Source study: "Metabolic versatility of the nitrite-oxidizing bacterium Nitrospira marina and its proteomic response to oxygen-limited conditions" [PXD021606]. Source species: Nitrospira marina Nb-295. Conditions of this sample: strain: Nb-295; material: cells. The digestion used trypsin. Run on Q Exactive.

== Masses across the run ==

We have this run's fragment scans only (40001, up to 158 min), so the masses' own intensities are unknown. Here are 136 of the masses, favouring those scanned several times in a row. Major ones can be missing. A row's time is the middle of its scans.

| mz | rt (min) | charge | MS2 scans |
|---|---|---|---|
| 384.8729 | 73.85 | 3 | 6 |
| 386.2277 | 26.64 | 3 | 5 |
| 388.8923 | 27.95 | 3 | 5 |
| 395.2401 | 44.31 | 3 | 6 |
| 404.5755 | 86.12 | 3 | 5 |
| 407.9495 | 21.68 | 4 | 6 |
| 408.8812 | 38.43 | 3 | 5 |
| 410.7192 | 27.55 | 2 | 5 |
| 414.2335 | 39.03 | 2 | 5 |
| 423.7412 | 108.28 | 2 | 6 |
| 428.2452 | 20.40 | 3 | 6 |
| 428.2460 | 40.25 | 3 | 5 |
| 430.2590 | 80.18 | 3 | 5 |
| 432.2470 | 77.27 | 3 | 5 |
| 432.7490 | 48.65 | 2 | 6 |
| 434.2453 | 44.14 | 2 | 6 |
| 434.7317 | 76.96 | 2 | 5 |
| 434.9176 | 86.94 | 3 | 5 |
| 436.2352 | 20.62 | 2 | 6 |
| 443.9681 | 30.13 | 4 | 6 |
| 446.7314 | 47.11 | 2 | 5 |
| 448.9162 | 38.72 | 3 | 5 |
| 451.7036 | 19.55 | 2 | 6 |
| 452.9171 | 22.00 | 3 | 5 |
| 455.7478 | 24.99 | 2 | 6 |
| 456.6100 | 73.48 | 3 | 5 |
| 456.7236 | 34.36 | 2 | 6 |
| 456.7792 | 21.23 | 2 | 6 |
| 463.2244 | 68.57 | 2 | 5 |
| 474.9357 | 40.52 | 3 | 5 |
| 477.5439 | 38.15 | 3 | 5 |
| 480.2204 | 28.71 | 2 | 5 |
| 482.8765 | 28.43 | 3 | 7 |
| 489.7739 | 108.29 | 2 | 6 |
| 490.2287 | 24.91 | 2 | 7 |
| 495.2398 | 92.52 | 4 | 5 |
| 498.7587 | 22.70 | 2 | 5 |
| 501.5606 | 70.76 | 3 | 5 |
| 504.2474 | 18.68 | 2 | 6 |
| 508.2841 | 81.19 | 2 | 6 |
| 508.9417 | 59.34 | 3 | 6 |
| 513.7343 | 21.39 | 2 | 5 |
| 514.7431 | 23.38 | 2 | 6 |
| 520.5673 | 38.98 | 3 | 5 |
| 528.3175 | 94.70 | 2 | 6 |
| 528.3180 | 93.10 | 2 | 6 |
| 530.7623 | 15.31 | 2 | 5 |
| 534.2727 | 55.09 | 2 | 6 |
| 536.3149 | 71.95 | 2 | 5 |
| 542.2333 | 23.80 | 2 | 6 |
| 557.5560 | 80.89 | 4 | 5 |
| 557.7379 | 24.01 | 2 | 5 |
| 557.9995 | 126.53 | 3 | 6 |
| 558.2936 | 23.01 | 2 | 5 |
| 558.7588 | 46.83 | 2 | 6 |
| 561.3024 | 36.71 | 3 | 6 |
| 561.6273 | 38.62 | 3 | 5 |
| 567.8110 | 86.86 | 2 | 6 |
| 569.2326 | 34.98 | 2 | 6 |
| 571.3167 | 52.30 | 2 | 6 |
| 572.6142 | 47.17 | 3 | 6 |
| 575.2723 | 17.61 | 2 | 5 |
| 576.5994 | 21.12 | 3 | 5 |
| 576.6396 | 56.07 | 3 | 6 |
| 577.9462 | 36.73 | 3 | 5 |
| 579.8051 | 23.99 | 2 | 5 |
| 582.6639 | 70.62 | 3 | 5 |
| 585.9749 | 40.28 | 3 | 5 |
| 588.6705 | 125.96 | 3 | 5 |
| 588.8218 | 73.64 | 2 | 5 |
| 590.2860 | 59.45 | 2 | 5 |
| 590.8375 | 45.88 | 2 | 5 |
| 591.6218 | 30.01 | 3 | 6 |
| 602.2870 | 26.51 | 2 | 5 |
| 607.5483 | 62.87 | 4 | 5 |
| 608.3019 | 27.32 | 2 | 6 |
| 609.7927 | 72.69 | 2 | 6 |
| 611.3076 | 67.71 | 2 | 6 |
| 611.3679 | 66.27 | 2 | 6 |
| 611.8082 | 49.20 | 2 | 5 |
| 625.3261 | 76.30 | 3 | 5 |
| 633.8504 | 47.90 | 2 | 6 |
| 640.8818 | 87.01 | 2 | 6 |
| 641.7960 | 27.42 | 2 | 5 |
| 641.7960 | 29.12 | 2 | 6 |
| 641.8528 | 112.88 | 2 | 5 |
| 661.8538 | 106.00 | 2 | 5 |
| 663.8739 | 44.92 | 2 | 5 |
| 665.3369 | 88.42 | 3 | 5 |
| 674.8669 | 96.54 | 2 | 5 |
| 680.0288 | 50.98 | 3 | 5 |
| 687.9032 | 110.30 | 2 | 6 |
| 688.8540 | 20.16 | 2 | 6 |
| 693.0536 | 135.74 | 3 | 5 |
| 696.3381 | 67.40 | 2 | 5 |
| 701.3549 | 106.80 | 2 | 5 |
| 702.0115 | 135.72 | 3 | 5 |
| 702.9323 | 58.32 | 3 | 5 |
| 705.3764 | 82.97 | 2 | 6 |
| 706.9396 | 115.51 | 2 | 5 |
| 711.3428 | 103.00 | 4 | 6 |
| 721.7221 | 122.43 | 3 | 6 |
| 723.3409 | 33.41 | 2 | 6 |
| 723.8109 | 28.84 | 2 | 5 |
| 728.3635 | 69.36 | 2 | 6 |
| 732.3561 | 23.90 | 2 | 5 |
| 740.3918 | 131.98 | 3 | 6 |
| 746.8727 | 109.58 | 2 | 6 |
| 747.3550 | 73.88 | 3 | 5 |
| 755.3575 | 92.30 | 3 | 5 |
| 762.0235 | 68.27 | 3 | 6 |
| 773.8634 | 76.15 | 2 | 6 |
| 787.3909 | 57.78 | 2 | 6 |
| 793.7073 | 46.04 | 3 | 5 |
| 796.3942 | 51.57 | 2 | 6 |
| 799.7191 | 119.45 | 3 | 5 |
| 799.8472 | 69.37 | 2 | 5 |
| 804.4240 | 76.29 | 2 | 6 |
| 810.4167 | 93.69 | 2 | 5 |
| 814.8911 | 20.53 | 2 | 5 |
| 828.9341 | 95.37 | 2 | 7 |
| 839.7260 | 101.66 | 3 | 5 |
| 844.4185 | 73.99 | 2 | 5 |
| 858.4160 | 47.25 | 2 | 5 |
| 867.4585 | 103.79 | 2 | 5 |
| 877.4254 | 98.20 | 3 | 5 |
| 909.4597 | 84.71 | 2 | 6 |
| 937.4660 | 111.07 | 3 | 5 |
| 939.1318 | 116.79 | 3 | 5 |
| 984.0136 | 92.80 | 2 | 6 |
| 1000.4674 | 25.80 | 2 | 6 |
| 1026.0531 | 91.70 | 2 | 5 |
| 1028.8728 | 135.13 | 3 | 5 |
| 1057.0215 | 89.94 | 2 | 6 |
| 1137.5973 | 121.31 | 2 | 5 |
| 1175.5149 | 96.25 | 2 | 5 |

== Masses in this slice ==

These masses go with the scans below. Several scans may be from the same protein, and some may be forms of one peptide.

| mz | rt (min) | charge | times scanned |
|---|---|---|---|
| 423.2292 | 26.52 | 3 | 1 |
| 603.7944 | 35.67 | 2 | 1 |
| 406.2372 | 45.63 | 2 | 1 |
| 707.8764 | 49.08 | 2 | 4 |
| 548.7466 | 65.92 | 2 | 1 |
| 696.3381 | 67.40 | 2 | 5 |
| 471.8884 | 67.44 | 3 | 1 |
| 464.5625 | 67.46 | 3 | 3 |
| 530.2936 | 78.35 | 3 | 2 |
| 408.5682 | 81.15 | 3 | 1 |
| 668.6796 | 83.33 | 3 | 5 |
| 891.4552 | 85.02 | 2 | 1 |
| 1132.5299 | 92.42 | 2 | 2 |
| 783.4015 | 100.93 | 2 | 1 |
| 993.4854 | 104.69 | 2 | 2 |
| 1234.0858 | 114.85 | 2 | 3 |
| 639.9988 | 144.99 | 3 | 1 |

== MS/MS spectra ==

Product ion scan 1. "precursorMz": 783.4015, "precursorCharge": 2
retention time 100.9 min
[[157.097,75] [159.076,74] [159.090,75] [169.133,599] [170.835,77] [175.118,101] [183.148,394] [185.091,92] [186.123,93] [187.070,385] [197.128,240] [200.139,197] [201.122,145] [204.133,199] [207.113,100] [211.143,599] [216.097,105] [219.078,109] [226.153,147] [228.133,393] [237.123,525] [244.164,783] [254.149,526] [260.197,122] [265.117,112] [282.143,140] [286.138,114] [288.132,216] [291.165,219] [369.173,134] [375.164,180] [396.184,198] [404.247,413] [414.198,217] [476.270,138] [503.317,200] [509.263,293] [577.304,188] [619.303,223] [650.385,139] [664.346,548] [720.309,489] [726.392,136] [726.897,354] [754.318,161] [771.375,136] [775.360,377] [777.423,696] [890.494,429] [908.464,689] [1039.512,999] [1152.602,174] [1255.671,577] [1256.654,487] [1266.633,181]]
Assigned peaks: y2 260.197; y4 476.270; y6 664.346; y7 777.423; y8 908.464; y9 1039.512; y10 1152.602; y11 1266.633; b2 187.070; b4 414.198; b3-H2O 282.143; b4-H2O 396.184; b5-H2O 509.263; a2 159.076
Leading candidate: EGINIMMISTSEIK
Chance of being right: 0.99
Other candidates: none
From: Aspartokinase (lysC, A0A0K2GIY5, Nitrospira moscoviensis)

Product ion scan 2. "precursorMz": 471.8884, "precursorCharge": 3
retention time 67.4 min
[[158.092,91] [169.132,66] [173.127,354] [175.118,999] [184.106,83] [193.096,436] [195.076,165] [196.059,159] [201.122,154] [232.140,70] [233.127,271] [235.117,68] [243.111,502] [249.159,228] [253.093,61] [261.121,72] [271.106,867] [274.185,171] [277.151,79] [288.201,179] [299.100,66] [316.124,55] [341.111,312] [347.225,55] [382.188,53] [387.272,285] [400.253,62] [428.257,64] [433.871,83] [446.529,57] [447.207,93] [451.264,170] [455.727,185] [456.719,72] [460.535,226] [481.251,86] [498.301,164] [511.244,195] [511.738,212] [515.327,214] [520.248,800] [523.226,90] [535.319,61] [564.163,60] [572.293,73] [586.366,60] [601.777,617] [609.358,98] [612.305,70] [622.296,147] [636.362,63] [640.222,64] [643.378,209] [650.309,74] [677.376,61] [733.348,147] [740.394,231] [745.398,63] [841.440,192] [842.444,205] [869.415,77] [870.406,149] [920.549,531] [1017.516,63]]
Assigned peaks: y1 175.118; y2 274.185; y3 387.272; y4 515.327; y5 586.366; y6 643.378; y9++ 520.248; y10++ 601.777; y11++ 650.309; y11+++ 433.871; b5 640.222; y1-NH3 158.092; y4-NH3 498.301; y9-H2O++ 511.244; y9-NH3++ 511.738; b2-NH3 195.076; a2 184.106
Leading candidate: NPYENMGAQLVR with a sodium ion in place of a proton (+21.982 Da) (unlocalised)
Chance of being right: 0.90
Other candidates: none
From: Chaperonin GroEL (groEL, A0A0K2G9S5, Nitrospira moscoviensis)

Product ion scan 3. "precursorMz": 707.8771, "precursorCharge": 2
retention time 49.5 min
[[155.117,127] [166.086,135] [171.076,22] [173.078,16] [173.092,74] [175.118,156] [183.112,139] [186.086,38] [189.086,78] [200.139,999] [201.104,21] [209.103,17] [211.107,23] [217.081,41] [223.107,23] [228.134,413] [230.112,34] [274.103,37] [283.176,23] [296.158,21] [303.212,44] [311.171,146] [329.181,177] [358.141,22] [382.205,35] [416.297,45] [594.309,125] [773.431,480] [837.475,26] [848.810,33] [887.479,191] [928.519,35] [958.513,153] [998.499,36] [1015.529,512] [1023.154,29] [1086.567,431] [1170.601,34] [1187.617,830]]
Assigned peaks: y1 175.118; y2 303.212; y3 416.297; y6 773.431; y7 887.479; y8 958.513; y9 1015.529; y10 1086.567; y11 1187.617; y11++ 594.309; b2 228.134; b3 329.181; y9-NH3 998.499; b2-NH3 211.107; b3-H2O 311.171; b4-H2O 382.205; a2 200.139; int(TA) 173.092; int(AN) 186.086; int(TAG) 230.112; int(PME) 358.141
Leading candidate: NITAGANPMEIKR
Chance of being right: 0.99
Other candidates: none
From: Chaperonin GroEL (groEL, A0A0K2G9S5, Nitrospira moscoviensis)

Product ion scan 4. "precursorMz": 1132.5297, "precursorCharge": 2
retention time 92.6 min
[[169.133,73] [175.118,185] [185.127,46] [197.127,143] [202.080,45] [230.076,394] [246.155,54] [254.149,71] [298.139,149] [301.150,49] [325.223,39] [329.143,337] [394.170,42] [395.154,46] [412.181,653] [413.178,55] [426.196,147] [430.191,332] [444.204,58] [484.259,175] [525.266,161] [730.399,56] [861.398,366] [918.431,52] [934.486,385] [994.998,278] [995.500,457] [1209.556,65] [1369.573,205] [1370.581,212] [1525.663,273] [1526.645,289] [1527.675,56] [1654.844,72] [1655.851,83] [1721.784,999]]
Assigned peaks: y1 175.118; y2 246.155; y4 484.259; y6 730.399; y8 934.486; y10 1209.556; y11 1369.573; y13 1525.663; y15 1721.784; y15++ 861.398; b2 230.076; b3 329.143; b4 430.191; b4-H2O 412.181; b5-H2O 525.266; b13-NH3 1370.581; a2 202.080; a3 301.150; int(PV-CO) 169.133; int(PV) 197.127; int(PVG) 254.149
Leading candidate: NDVTLPVGVC(cam)C(cam)DGFFVTHAR
Chance of being right: 0.99
Other candidates: none
From: Pyruvate:ferredoxin oxidoreductase alpha subunit (forA, A0A0K2G835, Nitrospira moscoviensis)

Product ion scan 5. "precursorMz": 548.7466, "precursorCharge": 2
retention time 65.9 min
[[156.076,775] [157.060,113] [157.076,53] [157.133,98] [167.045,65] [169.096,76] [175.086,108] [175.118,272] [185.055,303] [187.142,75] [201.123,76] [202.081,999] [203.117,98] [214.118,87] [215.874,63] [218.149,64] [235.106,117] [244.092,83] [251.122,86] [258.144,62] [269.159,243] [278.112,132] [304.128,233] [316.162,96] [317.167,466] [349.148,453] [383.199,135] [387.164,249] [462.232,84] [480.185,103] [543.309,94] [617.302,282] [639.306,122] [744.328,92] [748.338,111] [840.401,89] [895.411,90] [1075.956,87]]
Assigned peaks: y1 156.076; y2 269.159; y3 383.199; y5 617.302; y6 748.338; y7 895.411; b2 202.081; b3 349.148; b4 480.185; b2-NH3 185.055; int(AY) 235.106; int(YN) 278.112; int(AYNI) 462.232
Leading candidate: SNFMAYNIH
Chance of being right: 0.99
Other candidates: none
From: Pyruvate:ferredoxin oxidoreductase alpha subunit (forA, A0A0K2G835, Nitrospira moscoviensis)

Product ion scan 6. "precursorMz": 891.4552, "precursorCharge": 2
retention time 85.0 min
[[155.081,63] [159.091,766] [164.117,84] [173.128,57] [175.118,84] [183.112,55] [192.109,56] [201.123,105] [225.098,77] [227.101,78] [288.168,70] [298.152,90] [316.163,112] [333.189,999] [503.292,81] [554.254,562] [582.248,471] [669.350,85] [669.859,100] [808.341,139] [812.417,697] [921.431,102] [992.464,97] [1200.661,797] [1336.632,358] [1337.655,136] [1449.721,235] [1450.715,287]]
Assigned peaks: none
Leading candidate: not identified

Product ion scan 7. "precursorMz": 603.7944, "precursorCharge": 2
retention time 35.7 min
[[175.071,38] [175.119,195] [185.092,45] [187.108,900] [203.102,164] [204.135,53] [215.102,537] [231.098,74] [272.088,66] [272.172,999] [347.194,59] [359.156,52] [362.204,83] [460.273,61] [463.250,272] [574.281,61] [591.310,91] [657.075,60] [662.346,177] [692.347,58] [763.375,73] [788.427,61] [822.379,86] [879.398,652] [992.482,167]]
Assigned peaks: y2 204.135; y4 362.204; y5 463.250; y6 591.310; y7 662.346; y8 822.379; y9 879.398; y10 992.482; b2 215.102; y6-NH3 574.281; a2 187.108
Leading candidate: DVLGC(cam)AQTGTGK
Chance of being right: 0.50
Other candidates: DVIGC(cam)AQTGTGK - 0.50
From: DEAD-box ATP-dependent RNA helicase RhpA (rhlE, B3U4Q3, Nitrospira defluvii)

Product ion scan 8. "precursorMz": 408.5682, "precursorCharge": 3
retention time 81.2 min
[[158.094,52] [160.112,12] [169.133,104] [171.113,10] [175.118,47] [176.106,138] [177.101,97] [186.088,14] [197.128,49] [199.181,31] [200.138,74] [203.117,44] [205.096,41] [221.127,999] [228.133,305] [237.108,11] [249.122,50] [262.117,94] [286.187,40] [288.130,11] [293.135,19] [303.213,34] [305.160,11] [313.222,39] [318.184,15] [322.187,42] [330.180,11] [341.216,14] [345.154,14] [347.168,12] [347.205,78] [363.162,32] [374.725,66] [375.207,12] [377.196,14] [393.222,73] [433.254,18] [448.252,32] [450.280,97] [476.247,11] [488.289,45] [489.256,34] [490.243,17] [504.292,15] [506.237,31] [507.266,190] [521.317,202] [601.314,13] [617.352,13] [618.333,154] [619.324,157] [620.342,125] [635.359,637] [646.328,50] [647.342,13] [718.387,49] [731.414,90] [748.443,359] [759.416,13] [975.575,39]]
Assigned peaks: none
Leading candidate: unassigned

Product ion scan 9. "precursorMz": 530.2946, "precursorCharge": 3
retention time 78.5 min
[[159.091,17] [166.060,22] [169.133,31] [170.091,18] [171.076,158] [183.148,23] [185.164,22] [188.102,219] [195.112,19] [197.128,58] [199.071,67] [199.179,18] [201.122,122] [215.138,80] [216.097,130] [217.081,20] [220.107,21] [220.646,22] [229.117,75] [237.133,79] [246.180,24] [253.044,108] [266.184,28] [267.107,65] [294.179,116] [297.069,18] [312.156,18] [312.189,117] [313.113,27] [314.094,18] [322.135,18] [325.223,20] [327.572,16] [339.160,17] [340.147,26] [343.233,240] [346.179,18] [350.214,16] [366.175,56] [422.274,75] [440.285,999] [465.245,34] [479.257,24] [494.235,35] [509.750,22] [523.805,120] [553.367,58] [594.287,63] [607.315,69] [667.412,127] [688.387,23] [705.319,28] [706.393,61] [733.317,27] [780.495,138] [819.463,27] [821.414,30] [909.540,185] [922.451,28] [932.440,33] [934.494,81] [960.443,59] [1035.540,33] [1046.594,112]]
Assigned peaks: y2 246.180; y3 343.233; y4 440.285; y4++ 220.646; y5 553.367; y6 667.412; y7 780.495; y8 909.540; y9 1046.594; y9++ 523.805; b2 216.097; b8 922.451; y3-H2O 325.223; y4-H2O 422.274; b2-NH3 199.071; b3-H2O 313.113; b3-NH3 314.094; b9-H2O++ 509.750; a2 188.102; int(PV-CO) 169.133; int(PP) 195.112; int(PV) 197.128; int(DI-CO) 201.122; int(TD) 217.081; int(DI) 229.117; int(VH) 237.133; int(HE) 267.107; int(PPV) 294.179; int(VHE) 366.175; int(DIVH) 465.245; int(IVHE) 479.257; int(HELN) 494.235
Leading candidate: NTDIVHELNLPPVK
Chance of being right: 0.99
Other candidates: none
From: Iron-sulfur cluster assembly scaffold protein IscU (iscU, A0ABM8QL31, Nitrospira defluvii)

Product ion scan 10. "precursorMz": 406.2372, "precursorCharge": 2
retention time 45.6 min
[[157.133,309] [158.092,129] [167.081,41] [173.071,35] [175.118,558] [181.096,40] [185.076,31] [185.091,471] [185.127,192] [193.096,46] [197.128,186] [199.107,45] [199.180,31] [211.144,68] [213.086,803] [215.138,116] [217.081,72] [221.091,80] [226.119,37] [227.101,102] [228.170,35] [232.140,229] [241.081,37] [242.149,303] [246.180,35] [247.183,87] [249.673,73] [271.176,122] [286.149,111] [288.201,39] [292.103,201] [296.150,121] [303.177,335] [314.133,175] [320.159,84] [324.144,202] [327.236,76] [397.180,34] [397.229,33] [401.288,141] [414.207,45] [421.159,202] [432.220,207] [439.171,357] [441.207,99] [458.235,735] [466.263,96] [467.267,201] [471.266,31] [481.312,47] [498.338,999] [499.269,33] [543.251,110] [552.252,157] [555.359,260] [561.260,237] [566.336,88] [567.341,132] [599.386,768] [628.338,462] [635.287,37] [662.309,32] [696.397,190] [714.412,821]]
Assigned peaks: y1 175.118; y2 288.201; y3 401.288; y4 498.338; y4++ 249.673; y5 599.386; y6 714.412; b2 213.086; b3 314.133; y1-NH3 158.092; y2-NH3 271.176; y4-NH3 481.312; y6-H2O 696.397; a2 185.091; parent-H2O++ 397.229; int(TP-H2O) 181.096; int(TP) 199.107; int(PL) 211.144; int(DT) 217.081
Leading candidate: PDTPLLR
Chance of being right: 0.99
Other candidates: none
From: Plastocyanin-like domain-containing protein (NITMOv2_3987, A0A0K2GHG1, Nitrospira moscoviensis)

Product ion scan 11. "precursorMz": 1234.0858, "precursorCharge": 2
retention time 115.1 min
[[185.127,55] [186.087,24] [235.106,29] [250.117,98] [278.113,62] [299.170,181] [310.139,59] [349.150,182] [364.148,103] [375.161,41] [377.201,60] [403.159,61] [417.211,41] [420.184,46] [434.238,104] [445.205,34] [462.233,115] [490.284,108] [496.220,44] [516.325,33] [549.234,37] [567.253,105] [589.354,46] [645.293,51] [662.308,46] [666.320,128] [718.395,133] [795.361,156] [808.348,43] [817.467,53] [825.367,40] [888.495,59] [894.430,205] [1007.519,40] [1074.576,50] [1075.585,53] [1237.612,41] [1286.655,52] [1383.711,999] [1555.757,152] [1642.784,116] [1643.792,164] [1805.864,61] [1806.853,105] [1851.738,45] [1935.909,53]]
Assigned peaks: y3 377.201; y4 490.284; y5 589.354; y6 718.395; y7 817.467; y8 888.495; y9 1074.576; y11 1286.655; y12 1383.711; y14 1555.757; y15 1642.784; y16 1805.864; b2 185.127; b3 299.170; b4 462.233; b6 662.308; b7 825.367; y16-H2O++ 894.430; b4-NH3 445.205; b7-NH3 808.348; a4 434.238; int(AN) 186.087; int(YA) 235.106; int(NY-CO) 250.117; int(NY) 278.113; int(DPP) 310.139; int(ANY) 349.150; int(YAE) 364.148; int(ANYA) 420.184; int(PPDW) 496.220; int(PPDWA) 567.253; int(PPDWAV) 666.320; y9 isotope 1075.585; y15 isotope 1643.792; y16 isotope 1806.853
Leading candidate: LANYAEYSGDPPDWAVEVLTEK
Chance of being right: 0.99
Other candidates: none
From: ATP-citrate lyase, beta subunit (aclB, A0A0K2G827, Nitrospira moscoviensis)

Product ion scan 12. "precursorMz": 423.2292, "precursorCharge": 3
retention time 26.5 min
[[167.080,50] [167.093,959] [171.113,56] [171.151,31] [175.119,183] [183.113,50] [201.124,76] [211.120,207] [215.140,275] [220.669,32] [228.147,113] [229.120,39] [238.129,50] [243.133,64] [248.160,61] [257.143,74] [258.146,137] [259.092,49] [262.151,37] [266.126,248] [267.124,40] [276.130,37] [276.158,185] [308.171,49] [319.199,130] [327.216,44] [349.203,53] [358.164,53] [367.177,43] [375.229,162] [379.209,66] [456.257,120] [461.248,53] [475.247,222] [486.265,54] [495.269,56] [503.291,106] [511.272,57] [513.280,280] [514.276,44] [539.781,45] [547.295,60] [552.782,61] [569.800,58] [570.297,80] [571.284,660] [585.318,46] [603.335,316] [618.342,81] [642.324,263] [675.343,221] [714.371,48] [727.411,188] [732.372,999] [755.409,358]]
Assigned peaks: y2 248.160; y3 319.199; y4 513.280; y4++ 257.143; y6++ 349.203; b2 228.147; b3 327.216; b4 456.257; b5 571.284; b6 642.324; b7 755.409; b8++ 475.247; y4-H2O 495.269; b2-NH3 211.120; b10-NH3++ 552.782; a7 727.411; int(ALH(cam)) 379.209
Leading candidate: ARVEDALH(cam)ATK
Chance of being right: 0.90
Other candidates: none
From: Chaperonin GroEL (groEL, A0A0K2G9S5, Nitrospira moscoviensis)

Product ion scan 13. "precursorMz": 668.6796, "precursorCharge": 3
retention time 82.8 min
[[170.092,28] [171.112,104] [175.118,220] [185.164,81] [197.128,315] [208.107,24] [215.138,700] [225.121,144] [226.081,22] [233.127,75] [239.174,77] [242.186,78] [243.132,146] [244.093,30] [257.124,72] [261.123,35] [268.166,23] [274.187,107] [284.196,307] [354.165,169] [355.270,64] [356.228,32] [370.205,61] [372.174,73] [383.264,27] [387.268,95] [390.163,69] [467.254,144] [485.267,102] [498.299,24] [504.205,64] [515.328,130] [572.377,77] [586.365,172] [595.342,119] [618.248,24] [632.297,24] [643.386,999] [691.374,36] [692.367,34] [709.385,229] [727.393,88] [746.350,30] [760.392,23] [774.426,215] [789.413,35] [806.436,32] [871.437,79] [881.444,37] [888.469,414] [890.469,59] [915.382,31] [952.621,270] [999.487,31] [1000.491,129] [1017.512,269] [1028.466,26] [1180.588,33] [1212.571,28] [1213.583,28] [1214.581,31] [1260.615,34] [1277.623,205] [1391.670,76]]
Relative to scan 2, this peptide measures about 590.37 Da heavier. Recurring here: scan 2's y1, y2, y3, y4, y5 and y6.
Assigned peaks: y1 175.118; y2 274.187; y3 387.268; y4 515.328; y5 586.365; y6 643.386; y7 774.426; y8 888.469; y9 1017.512; y11 1277.623; y12 1391.670; y13++ 760.392; y15++ 881.444; b2 243.132; b3 372.174; b6 727.393; y4-NH3 498.299; y8-NH3 871.437; y9-NH3 1000.491; b2-H2O 225.121; b3-H2O 354.165; b4-H2O 467.254; b5-H2O 595.342; b6-H2O 709.385; b7-H2O 806.436; a2 215.138; int(EN-H2O) 226.081; int(PY-CO) 233.127; int(LK) 242.186; int(EN) 244.093; int(GAQ) 257.124; int(PY) 261.123; int(LKN) 356.228; int(GAQL) 370.205; int(PYE) 390.163; int(ELKN) 485.267; int(NPYE) 504.205
Leading candidate: E(me)VELKNPYENMGAQLVR
Chance of being right: 0.90
Other candidates: none
From: Chaperonin GroEL (groEL, A0A0K2G9S5, Nitrospira moscoviensis)

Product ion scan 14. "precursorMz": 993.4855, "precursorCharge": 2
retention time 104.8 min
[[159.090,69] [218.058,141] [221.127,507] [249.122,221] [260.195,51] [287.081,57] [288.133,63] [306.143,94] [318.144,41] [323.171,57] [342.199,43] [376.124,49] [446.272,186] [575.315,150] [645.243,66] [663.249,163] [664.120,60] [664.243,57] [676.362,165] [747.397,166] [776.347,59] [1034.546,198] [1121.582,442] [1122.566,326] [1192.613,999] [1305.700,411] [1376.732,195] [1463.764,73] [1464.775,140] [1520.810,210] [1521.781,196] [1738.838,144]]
Assigned peaks: y2 260.195; y3 446.272; y4 575.315; y5 676.362; y6 747.397; y9 1034.546; y10 1121.582; y11 1192.613; y12 1305.700; y13 1376.732; y14 1463.764; b2 249.122; b3 306.143; b3-H2O 288.133; b7-H2O 663.249; a2 221.127; int(GC(cam)) 218.058; int(C(cam)GSA) 376.124; W immonium 159.090
Leading candidate: TFGC(cam)GSAIASSSLATEWLK
Chance of being right: 0.99
Other candidates: none
From: Iron-sulfur cluster assembly scaffold protein IscU (iscU, A0ABM8QL31, Nitrospira defluvii)

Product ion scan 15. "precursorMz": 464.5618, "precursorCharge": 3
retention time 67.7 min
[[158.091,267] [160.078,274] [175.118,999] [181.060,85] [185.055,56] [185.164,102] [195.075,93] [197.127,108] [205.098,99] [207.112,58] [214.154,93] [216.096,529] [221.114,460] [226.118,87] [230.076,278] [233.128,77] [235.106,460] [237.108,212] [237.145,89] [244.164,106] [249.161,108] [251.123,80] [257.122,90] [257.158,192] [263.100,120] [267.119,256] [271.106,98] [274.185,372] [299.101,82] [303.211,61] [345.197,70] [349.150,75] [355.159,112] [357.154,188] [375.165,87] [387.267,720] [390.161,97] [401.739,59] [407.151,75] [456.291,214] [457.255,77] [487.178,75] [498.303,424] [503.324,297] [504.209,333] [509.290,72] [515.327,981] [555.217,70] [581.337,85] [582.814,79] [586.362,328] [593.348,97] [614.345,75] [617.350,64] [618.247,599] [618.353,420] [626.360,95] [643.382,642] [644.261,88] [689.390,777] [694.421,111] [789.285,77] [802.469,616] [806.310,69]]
Against scan 2, this peptide measures about 21.98 Da lighter. Recurring here: scan 2's y1, y2, y3, y4, y5 and y6. Moved by the same mass: that scan's b5 to 618.247.
Assigned peaks: y1 175.118; y2 274.185; y3 387.267; y4 515.327; y5 586.362; y6 643.382; b3 375.165; b4 504.209; b5 618.247; b7 806.310; y1-NH3 158.091; y2-NH3 257.158; y4-NH3 498.303; y6-NH3 626.360; b2-NH3 195.075; b3-H2O 357.154; b4-NH3 487.178; b7-NH3 789.285; int(GAQ) 257.122; int(PYE) 390.161; int(YEN) 407.151
Leading candidate: NPYENMGAQLVR
Chance of being right: 0.99
Other candidates: none
From: Chaperonin GroEL (groEL, A0A0K2G9S5, Nitrospira moscoviensis)

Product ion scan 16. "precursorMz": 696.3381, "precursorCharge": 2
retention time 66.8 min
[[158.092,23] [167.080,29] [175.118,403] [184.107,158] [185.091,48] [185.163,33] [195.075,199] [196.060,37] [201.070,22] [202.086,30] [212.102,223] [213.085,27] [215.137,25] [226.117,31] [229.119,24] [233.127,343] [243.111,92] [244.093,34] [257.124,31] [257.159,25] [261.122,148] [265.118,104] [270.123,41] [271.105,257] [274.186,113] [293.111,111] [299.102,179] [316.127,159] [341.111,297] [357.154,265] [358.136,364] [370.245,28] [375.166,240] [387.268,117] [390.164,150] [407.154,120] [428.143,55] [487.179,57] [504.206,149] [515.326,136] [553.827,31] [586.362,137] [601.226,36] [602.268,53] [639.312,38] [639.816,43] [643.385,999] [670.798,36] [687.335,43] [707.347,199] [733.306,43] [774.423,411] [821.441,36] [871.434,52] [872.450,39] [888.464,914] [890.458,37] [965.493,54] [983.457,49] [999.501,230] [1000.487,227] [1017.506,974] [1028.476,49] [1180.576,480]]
Same neutral mass as scan 15, in a different charge state. Recurring here: that scan's b3, b4, y1, y2, y3, y4, y5 and y6.
Assigned peaks: y1 175.118; y2 274.186; y3 387.268; y4 515.326; y5 586.362; y6 643.385; y7 774.423; y8 888.464; y9 1017.506; y10 1180.576; y11++ 639.312; b2 212.102; b3 375.166; b4 504.206; y1-NH3 158.092; y2-NH3 257.159; y3-NH3 370.245; y8-NH3 871.434; y9-H2O 999.501; y9-NH3 1000.487; b2-NH3 195.075; b3-H2O 357.154; b3-NH3 358.136; b4-NH3 487.179; b5-NH3 601.226; a2 184.107; parent-H2O++ 687.335; int(PY-CO) 233.127; int(EN) 244.093; int(GAQ) 257.124; int(PY) 261.122; int(YE-CO) 265.118; int(YE) 293.111; int(PYE) 390.164; int(YEN) 407.154; y11++ isotope 639.816
Leading candidate: NPYENMGAQLVR
Chance of being right: 0.99
Other candidates: none
From: Chaperonin GroEL (groEL, A0A0K2G9S5, Nitrospira moscoviensis)

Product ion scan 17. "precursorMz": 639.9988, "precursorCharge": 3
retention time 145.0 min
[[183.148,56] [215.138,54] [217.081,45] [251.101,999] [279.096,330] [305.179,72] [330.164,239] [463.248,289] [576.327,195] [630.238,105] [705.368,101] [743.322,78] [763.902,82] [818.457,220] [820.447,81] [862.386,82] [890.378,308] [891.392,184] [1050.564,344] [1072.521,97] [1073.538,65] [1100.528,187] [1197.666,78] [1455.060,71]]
Assigned peaks: y3 305.179; y5 463.248; y6 576.327; y7 705.368; y8 818.457; y14++ 763.902; y15++ 820.447; b2 279.096; b5 630.238; b6 743.322; b7 890.378; b9 1100.528; a2 251.101; a7 862.386; a9 1072.521; int(LT) 215.138
Leading candidate: DYLTDLFPILEIGTSAK with a sodium ion in place of a proton (+21.982 Da) (unlocalised)
Chance of being right: 0.90
Other candidates: none
From: Isocitrate dehydrogenase [NADP] (idh, A0A0K2G8E9, Nitrospira moscoviensis)

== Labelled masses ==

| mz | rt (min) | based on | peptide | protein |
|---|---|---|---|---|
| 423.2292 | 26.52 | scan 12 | ARVEDALH(cam)ATK | groEL |
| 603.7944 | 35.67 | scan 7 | DVLGC(cam)AQTGTGK (I or L uncertain) | rhlE |
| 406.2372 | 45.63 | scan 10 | PDTPLLR | Plastocyanin-like domain-containing protein (A0A0K2GHG1) |
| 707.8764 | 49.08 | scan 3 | NITAGANPMEIKR | groEL |
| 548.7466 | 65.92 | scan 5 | SNFMAYNIH | forA |
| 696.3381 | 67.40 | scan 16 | NPYENMGAQLVR | groEL |
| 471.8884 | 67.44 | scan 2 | NPYENMGAQLVR with a sodium ion in place of a proton (+21.982 Da); the site is not settled | groEL |
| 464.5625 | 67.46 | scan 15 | NPYENMGAQLVR | groEL |
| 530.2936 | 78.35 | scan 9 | NTDIVHELNLPPVK | iscU |
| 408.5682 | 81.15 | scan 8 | unlabelled | - |
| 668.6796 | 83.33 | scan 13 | E(me)VELKNPYENMGAQLVR | groEL |
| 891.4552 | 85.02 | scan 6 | unlabelled | - |
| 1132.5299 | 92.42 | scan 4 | NDVTLPVGVC(cam)C(cam)DGFFVTHAR | forA |
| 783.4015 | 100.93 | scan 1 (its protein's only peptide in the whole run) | EGINIMMISTSEIK | lysC (rests on one peptide) |
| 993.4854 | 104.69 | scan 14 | TFGC(cam)GSAIASSSLATEWLK | iscU |
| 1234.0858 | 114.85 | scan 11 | LANYAEYSGDPPDWAVEVLTEK | aclB |
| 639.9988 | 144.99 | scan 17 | DYLTDLFPILEIGTSAK + a sodium ion in place of a proton (+21.982 Da) (site open) | idh |

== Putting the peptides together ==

- Scans 2, 3, 12, 13, 15 and 16: 4 peptides of Chaperonin GroEL (groEL, A0A0K2G9S5, Nitrospira moscoviensis). These scans cover residues 58-74, 105-117 and 393-403 of its 545 residues.
- Scans 4 and 5: 2 peptides of Pyruvate:ferredoxin oxidoreductase alpha subunit (forA, A0A0K2G835, Nitrospira moscoviensis). These scans cover residues 204-223 and 266-274 of its 444 residues.
- Scans 9 and 14: 2 peptides of Iron-sulfur cluster assembly scaffold protein IscU (iscU, A0ABM8QL31, Nitrospira defluvii). These scans cover residues 59-77 and 89-102 of its 150 residues.